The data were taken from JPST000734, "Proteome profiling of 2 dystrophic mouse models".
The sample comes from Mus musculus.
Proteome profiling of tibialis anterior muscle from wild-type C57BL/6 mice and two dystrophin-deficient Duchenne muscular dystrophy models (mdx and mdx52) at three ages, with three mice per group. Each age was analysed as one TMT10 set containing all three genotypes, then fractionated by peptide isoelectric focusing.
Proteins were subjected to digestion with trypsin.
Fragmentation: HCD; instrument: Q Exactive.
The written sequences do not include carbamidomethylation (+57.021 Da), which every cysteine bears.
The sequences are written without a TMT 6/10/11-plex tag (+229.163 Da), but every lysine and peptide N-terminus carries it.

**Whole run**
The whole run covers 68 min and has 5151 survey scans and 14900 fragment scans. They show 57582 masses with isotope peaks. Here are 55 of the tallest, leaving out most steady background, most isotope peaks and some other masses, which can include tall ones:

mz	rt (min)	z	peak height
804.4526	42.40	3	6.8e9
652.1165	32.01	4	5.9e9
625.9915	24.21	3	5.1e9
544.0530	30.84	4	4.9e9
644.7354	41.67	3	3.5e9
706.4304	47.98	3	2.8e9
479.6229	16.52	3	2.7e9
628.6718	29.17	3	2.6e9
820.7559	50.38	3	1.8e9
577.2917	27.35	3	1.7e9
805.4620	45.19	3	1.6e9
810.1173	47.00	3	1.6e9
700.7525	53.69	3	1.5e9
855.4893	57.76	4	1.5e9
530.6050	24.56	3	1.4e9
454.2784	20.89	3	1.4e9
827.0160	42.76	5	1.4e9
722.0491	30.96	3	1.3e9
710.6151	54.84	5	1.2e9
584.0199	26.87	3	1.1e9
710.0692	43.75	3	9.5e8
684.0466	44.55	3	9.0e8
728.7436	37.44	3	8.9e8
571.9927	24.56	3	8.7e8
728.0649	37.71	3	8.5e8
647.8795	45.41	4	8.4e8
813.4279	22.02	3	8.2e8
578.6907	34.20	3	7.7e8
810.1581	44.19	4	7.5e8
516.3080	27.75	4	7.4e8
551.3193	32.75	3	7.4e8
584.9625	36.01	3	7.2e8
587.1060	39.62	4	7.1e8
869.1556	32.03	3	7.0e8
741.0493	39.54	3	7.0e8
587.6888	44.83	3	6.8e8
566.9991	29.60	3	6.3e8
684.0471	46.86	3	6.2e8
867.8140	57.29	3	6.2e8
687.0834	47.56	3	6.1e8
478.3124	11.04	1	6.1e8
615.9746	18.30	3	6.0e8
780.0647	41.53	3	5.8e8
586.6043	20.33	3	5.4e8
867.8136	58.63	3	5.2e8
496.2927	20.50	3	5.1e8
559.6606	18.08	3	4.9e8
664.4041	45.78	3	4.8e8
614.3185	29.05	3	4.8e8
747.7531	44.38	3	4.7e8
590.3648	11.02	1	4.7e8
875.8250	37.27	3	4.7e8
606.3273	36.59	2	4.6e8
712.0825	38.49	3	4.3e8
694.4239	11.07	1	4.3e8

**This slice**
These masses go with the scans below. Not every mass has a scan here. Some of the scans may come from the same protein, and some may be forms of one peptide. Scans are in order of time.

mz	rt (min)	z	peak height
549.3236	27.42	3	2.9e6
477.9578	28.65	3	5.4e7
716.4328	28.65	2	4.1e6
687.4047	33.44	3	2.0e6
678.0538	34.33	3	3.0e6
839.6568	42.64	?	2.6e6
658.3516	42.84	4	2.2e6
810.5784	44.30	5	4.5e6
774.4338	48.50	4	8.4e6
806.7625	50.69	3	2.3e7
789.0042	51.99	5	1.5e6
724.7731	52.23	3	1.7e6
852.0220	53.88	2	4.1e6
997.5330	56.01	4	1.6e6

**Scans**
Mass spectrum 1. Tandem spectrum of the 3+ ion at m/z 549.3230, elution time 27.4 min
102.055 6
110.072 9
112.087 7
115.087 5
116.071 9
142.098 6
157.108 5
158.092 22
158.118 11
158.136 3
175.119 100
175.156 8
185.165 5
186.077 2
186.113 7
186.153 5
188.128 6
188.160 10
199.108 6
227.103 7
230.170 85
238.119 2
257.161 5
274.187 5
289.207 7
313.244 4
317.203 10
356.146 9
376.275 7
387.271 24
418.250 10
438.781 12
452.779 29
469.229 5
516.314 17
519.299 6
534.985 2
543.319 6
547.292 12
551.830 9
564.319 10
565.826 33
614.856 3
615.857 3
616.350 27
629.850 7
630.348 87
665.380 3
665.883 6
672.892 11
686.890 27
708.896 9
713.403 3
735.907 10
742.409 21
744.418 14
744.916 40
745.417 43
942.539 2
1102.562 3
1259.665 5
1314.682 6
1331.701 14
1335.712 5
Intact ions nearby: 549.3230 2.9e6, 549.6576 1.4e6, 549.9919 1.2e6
Interpreted peaks: 175.119 is y1, 274.187 is y2, 387.271 is y3, 516.314 is y4, 742.409 is y6, 614.856 is y8²⁺, 665.380 is y9²⁺, 317.203 is b1, 418.250 is b2, 547.292 is b3, 452.779 is b4²⁺, 565.826 is b6²⁺, 630.348 is b7²⁺, 686.890 is b8²⁺, 157.108 is y1-H2O, 158.092 is y1-NH3, 257.161 is y2-NH3, 289.207 is a1, 519.299 is a3, 543.319 is prec-H2O³⁺, 199.108 is internal PE-CO, 227.103 is internal PE, 356.146 is internal PEE, 469.229 is internal PEEL, 713.403 is internal EKPE, 102.055 is imm E, 112.087 is imm R-NH3, 230.170 is tag ion
Candidates:
- STEKPEELVR, very high

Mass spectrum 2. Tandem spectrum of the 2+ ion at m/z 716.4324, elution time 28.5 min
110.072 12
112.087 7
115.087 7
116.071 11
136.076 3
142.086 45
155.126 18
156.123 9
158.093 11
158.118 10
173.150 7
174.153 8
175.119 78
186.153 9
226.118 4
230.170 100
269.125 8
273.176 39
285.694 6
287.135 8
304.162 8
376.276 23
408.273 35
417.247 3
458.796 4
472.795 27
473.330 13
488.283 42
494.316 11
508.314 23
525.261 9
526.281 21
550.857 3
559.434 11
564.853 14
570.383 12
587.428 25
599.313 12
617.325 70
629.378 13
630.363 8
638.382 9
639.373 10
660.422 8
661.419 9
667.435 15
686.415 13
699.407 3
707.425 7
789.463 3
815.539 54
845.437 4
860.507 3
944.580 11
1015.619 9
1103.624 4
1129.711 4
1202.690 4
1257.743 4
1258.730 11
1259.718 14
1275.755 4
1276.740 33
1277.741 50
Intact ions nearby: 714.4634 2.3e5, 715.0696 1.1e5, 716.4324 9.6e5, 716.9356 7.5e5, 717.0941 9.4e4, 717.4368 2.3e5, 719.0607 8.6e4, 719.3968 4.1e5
Interpreted peaks: 175.119 is y1, 304.162 is y2, 417.247 is y3, 488.283 is y4, 617.325 is y5, 845.437 is y7, 587.428 is b1, 815.539 is b3, 944.580 is b4, 472.795 is b4²⁺, 1015.619 is b5, 508.314 is b5²⁺, 564.853 is b6²⁺, 1257.743 is b7, 629.378 is b7²⁺, 158.093 is y1-NH3, 287.135 is y2-NH3, 599.313 is y5-H2O, 559.434 is a1, 707.425 is prec-H2O²⁺, 112.087 is imm R-NH3, 230.170 is tag ion
Candidates:
- KIDEALER, very high

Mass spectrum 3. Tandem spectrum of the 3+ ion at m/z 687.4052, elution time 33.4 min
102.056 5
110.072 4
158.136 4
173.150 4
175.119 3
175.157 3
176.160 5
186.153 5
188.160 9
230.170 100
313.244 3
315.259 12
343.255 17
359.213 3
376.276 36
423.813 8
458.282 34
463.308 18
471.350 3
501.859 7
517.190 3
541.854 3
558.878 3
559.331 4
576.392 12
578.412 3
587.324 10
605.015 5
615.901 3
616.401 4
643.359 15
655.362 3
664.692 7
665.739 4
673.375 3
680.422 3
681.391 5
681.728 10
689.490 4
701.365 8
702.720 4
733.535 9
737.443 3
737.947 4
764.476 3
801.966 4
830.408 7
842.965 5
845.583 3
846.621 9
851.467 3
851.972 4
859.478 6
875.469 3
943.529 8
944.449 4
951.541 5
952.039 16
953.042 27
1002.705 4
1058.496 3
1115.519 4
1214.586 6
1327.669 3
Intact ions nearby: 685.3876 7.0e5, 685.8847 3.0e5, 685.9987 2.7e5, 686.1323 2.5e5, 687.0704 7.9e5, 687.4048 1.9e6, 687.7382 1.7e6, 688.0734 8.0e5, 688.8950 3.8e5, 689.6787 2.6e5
Interpreted peaks: 376.276 is y1, 733.535 is y2, 846.621 is y3, 423.813 is y3²⁺, 1002.705 is y5, 501.859 is y5²⁺, 558.878 is y6²⁺, 615.901 is y7²⁺, 680.422 is y8²⁺, 737.443 is y9²⁺, 801.966 is y10²⁺, 859.478 is y11²⁺, 343.255 is b1, 458.282 is b2, 587.324 is b3, 701.365 is b4, 830.408 is b5, 944.449 is b6, 1058.496 is b7, 1115.519 is b8, 1214.586 is b9, 1327.669 is b10, 842.965 is b11²⁺, 315.259 is a1, 559.331 is a3, 673.375 is a4, 681.728 is prec-NH3³⁺, 471.350 is internal LK, 102.056 is imm E, 230.170 is tag ion, 616.401 is y7²⁺ isotope, 737.947 is y9²⁺ isotope
Candidates:
- IDENENNGVLKK, very high

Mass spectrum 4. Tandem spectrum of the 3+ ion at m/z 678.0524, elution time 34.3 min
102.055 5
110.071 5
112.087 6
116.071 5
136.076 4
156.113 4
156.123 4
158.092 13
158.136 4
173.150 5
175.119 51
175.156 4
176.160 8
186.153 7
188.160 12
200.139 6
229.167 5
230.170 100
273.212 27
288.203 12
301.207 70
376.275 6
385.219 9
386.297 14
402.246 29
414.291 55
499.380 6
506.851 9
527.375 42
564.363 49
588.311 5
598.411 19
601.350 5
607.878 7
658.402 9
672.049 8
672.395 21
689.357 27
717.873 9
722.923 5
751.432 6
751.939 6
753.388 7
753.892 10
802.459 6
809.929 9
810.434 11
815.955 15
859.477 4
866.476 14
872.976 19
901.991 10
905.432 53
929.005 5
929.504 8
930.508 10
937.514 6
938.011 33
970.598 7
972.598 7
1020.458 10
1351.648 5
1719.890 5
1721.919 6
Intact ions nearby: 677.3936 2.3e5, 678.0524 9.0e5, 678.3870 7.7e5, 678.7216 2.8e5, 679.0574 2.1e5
Interpreted peaks: 175.119 is y1, 288.203 is y2, 402.246 is y3, 588.311 is y5, 689.357 is y6, 905.432 is y8, 1020.458 is y9, 717.873 is y11²⁺, 753.388 is y12²⁺, 809.929 is y13²⁺, 866.476 is y14²⁺, 301.207 is b1, 414.291 is b2, 527.375 is b3, 598.411 is b4, 506.851 is b6²⁺, 564.363 is b7²⁺, 607.878 is b8²⁺, 672.395 is b9²⁺, 722.923 is b10²⁺, 751.432 is b11²⁺, 815.955 is b12²⁺, 872.976 is b13²⁺, 158.092 is y1-NH3, 385.219 is y3-NH3, 273.212 is a1, 386.297 is a2, 499.380 is a3, 672.049 is prec-H2O³⁺, 601.350 is internal AGKD, 102.055 is imm E, 112.087 is imm R-NH3, 230.170 is tag ion, 751.939 is b11²⁺ isotope, 753.892 is y12²⁺ isotope, 810.434 is y13²⁺ isotope
Candidates:
- ALLAGKDSETGENIR, very high

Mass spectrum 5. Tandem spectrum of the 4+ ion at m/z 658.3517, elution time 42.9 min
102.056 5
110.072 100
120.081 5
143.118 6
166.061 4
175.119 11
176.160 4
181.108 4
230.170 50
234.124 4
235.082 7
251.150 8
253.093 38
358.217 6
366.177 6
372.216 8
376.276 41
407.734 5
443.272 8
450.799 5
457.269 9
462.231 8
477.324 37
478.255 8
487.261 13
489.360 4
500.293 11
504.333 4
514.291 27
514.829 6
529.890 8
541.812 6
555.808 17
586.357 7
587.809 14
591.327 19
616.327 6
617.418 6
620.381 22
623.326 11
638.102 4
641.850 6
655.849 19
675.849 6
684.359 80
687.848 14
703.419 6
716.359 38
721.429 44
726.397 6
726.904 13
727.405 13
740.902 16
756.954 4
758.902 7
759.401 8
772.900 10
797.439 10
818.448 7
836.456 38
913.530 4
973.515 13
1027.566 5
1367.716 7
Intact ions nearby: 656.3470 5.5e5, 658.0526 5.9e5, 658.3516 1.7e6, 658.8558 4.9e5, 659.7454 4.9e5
Interpreted peaks: 376.276 is y1, 477.324 is y2, 620.381 is y3, 721.429 is y4, 836.456 is y5, 973.515 is y6, 487.261 is y6²⁺, 372.216 is b4²⁺, 407.734 is b5²⁺, 913.530 is b6, 457.269 is b6²⁺, 1027.566 is b7, 514.291 is b7²⁺, 587.809 is b8²⁺, 623.326 is b9²⁺, 687.848 is b10²⁺, 716.359 is b11²⁺, 772.900 is b12²⁺, 703.419 is y4-H2O, 818.448 is y5-H2O, 478.255 is y6-H2O²⁺, 726.397 is b4-NH3, 797.439 is b5-NH3, 1367.716 is b11-CH4SO, 251.150 is internal IH, 253.093 is internal HD, 366.177 is internal IHD, 102.056 is imm E, 110.072 is imm H, 230.170 is tag ion
Candidates:
- ERVEAVNM(+15.99)AEGIIHDTE(+14.02)TK, high

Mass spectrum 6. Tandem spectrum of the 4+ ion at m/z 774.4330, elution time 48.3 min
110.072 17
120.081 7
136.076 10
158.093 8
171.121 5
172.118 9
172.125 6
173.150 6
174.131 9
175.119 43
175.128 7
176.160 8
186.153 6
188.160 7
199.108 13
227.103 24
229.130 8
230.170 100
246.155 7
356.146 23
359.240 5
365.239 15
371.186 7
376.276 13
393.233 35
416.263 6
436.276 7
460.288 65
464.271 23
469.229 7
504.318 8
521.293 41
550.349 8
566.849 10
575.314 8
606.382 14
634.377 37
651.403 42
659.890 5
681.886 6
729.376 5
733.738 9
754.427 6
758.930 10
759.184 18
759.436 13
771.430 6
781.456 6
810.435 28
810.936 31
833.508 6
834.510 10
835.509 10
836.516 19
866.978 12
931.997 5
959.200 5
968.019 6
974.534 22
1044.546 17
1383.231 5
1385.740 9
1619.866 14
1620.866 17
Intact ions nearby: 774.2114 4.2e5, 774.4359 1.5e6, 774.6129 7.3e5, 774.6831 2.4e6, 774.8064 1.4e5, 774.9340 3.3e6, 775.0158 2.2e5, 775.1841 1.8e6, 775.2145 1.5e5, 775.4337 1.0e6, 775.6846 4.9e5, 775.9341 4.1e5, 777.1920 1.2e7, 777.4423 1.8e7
Interpreted peaks: 175.119 is y1, 246.155 is y2, 359.240 is y3, 460.288 is y4, 575.314 is y5, 566.849 is y8²⁺, 1619.866 is y12, 810.435 is y12²⁺, 866.978 is y13²⁺, 393.233 is b1, 464.271 is b2, 521.293 is b3, 634.377 is b4, 681.886 is b8²⁺, 158.093 is y1-NH3, 229.130 is y2-NH3, 365.239 is a1, 436.276 is a2, 606.382 is a4, 469.229 is internal EELP, 136.076 is imm Y, 230.170 is tag ion, 810.936 is y12²⁺ isotope, 1620.866 is y12 isotope
Candidates:
- YAGLKP(+15.99)EELPTCESLKDTIAR, low

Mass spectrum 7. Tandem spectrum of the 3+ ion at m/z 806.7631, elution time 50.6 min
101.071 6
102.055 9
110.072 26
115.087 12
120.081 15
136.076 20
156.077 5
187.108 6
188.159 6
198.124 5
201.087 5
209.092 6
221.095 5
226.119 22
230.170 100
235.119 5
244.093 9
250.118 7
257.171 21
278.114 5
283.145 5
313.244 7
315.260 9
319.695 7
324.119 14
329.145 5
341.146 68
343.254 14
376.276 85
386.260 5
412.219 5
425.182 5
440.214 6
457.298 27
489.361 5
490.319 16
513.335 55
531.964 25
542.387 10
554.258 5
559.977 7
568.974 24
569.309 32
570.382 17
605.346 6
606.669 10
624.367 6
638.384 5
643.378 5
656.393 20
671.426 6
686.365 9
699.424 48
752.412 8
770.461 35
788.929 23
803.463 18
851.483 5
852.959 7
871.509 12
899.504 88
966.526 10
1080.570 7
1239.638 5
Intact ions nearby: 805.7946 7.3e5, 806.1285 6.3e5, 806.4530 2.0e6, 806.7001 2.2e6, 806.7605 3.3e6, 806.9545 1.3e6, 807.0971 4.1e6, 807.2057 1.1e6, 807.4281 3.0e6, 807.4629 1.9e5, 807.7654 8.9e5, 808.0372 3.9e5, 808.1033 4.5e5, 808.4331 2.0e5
Interpreted peaks: 376.276 is y1, 513.335 is y2, 257.171 is y2²⁺, 656.393 is y3, 803.463 is y4, 966.526 is y5, 1080.570 is y6, 343.254 is b1, 457.298 is b2, 570.382 is b3, 699.424 is b4, 770.461 is b5, 899.504 is b6, 1239.638 is b9, 638.384 is y3-H2O, 319.695 is y3-H2O²⁺, 315.260 is a1, 542.387 is a3, 671.426 is a4, 871.509 is a6, 198.124 is internal PQ-CO, 201.087 is internal EA, 226.119 is internal PQ, 244.093 is internal QD, 250.118 is internal NY-CO, 278.114 is internal NY, 329.145 is internal DVN, 341.146 is internal PQD, 425.182 is internal NYF, 440.214 is internal PQDV, 554.258 is internal PQDVN, 101.071 is imm Q, 102.055 is imm E, 110.072 is imm H, 120.081 is imm F, 136.076 is imm Y, 230.170 is tag ion
Candidates:
- INLEAEPQDVNYFE(+14.02)HK, high

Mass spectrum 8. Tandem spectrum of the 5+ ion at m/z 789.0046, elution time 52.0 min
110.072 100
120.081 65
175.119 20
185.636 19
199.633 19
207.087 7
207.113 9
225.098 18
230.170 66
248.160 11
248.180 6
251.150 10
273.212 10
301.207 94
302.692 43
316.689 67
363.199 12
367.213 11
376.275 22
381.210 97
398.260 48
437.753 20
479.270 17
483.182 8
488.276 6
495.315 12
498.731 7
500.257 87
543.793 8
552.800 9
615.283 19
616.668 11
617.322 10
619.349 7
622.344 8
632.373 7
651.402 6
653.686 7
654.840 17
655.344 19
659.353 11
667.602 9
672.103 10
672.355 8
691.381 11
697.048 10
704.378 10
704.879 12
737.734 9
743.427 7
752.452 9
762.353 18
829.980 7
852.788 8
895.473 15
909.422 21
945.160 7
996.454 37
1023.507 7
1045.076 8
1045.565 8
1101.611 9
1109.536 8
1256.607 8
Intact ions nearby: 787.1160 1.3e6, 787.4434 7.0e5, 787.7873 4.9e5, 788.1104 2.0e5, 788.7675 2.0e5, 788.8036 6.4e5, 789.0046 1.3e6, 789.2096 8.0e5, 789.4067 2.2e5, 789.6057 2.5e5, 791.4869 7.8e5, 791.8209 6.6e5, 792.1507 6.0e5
Interpreted peaks: 175.119 is y1, 363.199 is y3, 500.257 is y4, 615.283 is y5, 762.353 is y6, 909.422 is y7, 996.454 is y8, 498.731 is y8²⁺, 1109.536 is y9, 1256.607 is y10, 301.207 is b1, 398.260 is b2, 495.315 is b3, 632.373 is b4, 316.689 is b4²⁺, 381.210 is b5²⁺, 437.753 is b6²⁺, 488.276 is b7²⁺, 552.800 is b8²⁺, 617.322 is b9²⁺, 616.668 is b12³⁺, 659.353 is b13³⁺, 1045.076 is b14²⁺, 697.048 is b14³⁺, 1101.611 is b15²⁺, 895.473 is b19³⁺, 479.270 is b7-H2O²⁺, 543.793 is b8-H2O²⁺, 273.212 is a1, 207.087 is internal HS-H2O, 225.098 is internal HS, 251.150 is internal LH, 483.182 is internal HSEE, 743.427 is internal EKQQ, 110.072 is imm H, 120.081 is imm F, 230.170 is tag ion
Candidates:
- APPHELTEEEKQQILHSEEFLSFFDHSTR selected as M+1, very high

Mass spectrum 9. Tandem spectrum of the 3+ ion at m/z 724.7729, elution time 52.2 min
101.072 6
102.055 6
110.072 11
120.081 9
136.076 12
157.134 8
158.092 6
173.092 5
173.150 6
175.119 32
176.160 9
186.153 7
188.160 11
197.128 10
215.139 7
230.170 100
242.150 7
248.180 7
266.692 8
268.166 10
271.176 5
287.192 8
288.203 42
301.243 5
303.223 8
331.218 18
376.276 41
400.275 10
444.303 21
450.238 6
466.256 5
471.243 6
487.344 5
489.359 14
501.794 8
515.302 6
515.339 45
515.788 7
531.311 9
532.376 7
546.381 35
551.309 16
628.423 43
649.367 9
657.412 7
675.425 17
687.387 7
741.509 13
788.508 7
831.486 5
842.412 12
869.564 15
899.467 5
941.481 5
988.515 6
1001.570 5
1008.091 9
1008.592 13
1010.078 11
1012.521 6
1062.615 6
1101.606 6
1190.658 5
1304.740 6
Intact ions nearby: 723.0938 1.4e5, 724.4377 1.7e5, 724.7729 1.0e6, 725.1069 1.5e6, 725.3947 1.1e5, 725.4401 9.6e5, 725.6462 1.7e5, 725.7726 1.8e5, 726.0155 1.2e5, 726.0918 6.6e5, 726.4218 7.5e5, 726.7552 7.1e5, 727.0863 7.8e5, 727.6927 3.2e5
Interpreted peaks: 175.119 is y1, 288.203 is y2, 531.311 is y7²⁺, 1190.658 is y8, 331.218 is b1, 444.303 is b2, 515.339 is b3, 628.423 is b4, 741.509 is b5, 869.564 is b6, 158.092 is y1-NH3, 271.176 is y2-NH3, 303.223 is a1, 487.344 is a3, 687.387 is internal EKAE, 101.072 is imm Q, 102.055 is imm E, 230.170 is tag ion
Candidates:
- TLAILQIESEKAELR, very high

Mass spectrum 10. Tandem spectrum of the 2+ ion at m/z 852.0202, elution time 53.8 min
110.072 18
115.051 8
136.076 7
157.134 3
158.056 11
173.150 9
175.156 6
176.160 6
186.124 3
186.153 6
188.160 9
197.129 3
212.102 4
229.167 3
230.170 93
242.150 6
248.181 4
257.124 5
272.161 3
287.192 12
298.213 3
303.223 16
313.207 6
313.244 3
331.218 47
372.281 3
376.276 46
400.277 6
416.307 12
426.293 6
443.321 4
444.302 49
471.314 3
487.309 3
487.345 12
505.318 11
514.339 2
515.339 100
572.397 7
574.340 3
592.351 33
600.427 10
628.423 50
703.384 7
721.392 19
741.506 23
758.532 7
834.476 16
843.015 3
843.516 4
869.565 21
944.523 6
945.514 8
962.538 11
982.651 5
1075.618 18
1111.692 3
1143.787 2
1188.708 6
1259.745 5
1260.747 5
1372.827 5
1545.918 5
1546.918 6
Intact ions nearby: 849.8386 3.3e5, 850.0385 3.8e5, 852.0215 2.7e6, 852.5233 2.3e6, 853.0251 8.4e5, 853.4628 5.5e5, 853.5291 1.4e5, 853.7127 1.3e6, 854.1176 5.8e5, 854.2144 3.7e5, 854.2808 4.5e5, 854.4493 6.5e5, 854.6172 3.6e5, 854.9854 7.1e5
Against scan 9, this peptide measures about 469.27 Da lighter. The peaks in common include that scan's b1, b2, b3, b4, b5 and b6. Shifted by that mass: scan 9's y8 to 721.392 (y4 here).
Interpreted peaks: 376.276 is y1, 505.318 is y2, 592.351 is y3, 721.392 is y4, 834.476 is y5, 962.538 is y6, 1075.618 is y7, 1188.708 is y8, 1259.745 is y9, 1372.827 is y10, 331.218 is b1, 444.302 is b2, 515.339 is b3, 628.423 is b4, 741.506 is b5, 869.565 is b6, 982.651 is b7, 1111.692 is b8, 487.309 is y2-H2O, 574.340 is y3-H2O, 703.384 is y4-H2O, 944.523 is y6-H2O, 945.514 is y6-NH3, 426.293 is b2-H2O, 303.223 is a1, 416.307 is a2, 487.345 is a3, 600.427 is a4, 843.015 is prec-H2O²⁺, 242.150 is internal LQ, 298.213 is internal LAI, 230.170 is tag ion, 843.516 is prec-H2O²⁺ isotope, 1260.747 is y9 isotope
Candidates:
- TLAILQIESEK, very high

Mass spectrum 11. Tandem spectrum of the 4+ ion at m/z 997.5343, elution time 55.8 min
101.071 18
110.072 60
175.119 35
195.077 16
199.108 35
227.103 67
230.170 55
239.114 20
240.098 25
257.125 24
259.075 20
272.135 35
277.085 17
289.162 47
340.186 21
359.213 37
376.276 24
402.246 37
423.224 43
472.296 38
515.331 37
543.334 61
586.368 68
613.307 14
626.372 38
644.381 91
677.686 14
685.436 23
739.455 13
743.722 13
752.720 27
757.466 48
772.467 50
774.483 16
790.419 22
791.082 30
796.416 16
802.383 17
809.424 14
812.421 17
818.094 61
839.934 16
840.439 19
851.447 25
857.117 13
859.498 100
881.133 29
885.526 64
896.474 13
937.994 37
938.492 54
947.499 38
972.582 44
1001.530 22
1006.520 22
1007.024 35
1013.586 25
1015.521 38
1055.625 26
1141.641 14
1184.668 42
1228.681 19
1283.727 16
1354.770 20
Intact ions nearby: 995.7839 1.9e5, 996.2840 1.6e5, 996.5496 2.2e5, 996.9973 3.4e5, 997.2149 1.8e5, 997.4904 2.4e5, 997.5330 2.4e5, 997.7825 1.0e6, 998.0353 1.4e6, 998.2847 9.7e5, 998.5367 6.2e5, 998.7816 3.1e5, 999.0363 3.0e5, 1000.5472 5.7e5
Interpreted peaks: 175.119 is y1, 289.162 is y2, 402.246 is y3, 515.331 is y4, 586.368 is y5, 685.436 is y6, 772.467 is y7, 859.498 is y8, 972.582 is y9, 359.213 is b1, 472.296 is b2, 543.334 is b3, 644.381 is b4, 757.466 is b5, 885.526 is b6, 1013.586 is b7, 1141.641 is b8, 1228.681 is b9, 796.416 is b12²⁺, 839.934 is b13²⁺, 896.474 is b14²⁺, 1015.521 is b16²⁺, 752.720 is b18³⁺, 790.419 is b19³⁺, 857.117 is b21³⁺, 272.135 is y2-NH3, 1055.625 is y10-CH4SO, 1184.668 is y11-CH4SO, 1283.727 is y12-CH4SO, 1354.770 is y13-CH4SO, 626.372 is b4-H2O, 739.455 is b5-H2O, 937.994 is b15-H2O²⁺, 938.492 is b15-NH3²⁺, 1006.520 is b16-H2O²⁺, 1007.024 is b16-NH3²⁺, 199.108 is internal PE-CO, 227.103 is internal PE, 239.114 is internal TH, 257.125 is internal QQ, 259.075 is internal EM(+15.99)-H2O, 277.085 is internal EM(+15.99), 340.186 is internal PEL, 101.071 is imm Q, 110.072 is imm H, 230.170 is tag ion, 840.439 is b13²⁺ isotope
Candidates:
- ELATLQQQSPEHSLTHPELTVAVEM(+15.99)LSSVALINR, very high

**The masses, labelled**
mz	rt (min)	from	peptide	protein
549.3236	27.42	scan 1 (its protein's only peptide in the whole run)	STEKPEELVR	Rcsd1 (rests on one peptide)
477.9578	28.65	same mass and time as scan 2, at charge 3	KIDEALER	Dmd
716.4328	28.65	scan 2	KIDEALER	Dmd
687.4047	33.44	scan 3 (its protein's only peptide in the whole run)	IDENENNGVLKK	Dcaf8 (rests on one peptide)
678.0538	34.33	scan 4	ALLAGKDSETGENIR	Hspa9
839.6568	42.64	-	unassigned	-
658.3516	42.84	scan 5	ERVEAVNM(+15.99)AEGIIHDTE(+14.02)TK	Hspa9
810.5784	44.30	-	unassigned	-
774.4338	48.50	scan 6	YAGLKP(+15.99)EELPTCESLKDTIAR (uncertain)	Pgam2, if the peptide is right
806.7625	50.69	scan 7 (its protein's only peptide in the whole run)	INLEAEPQDVNYFE(+14.02)HK	Pdlim3 (rests on one peptide)
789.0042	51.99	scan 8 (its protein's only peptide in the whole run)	APPHELTEEEKQQILHSEEFLSFFDHSTR selected as M+1	Dync1i2 (rests on one peptide)
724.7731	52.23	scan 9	TLAILQIESEKAELR	Ndufb5
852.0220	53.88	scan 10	TLAILQIESEK	Ndufb5
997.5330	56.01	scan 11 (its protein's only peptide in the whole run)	ELATLQQQSPEHSLTHPELTVAVEM(+15.99)LSSVALINR	Iqgap1 (rests on one peptide)

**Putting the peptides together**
- Scans 4 and 5: 2 peptides of Stress-70 protein, mitochondrial (Hspa9, P38647). These scans cover residues 577-595 and 620-634 of its 679 residues.
- Scans 9 and 10: 2 peptides of NADH dehydrogenase [ubiquinone] 1 beta subcomplex subunit 5, mitochondrial (Ndufb5, Q9CQH3). These scans cover residues 136-150 of its 189 residues.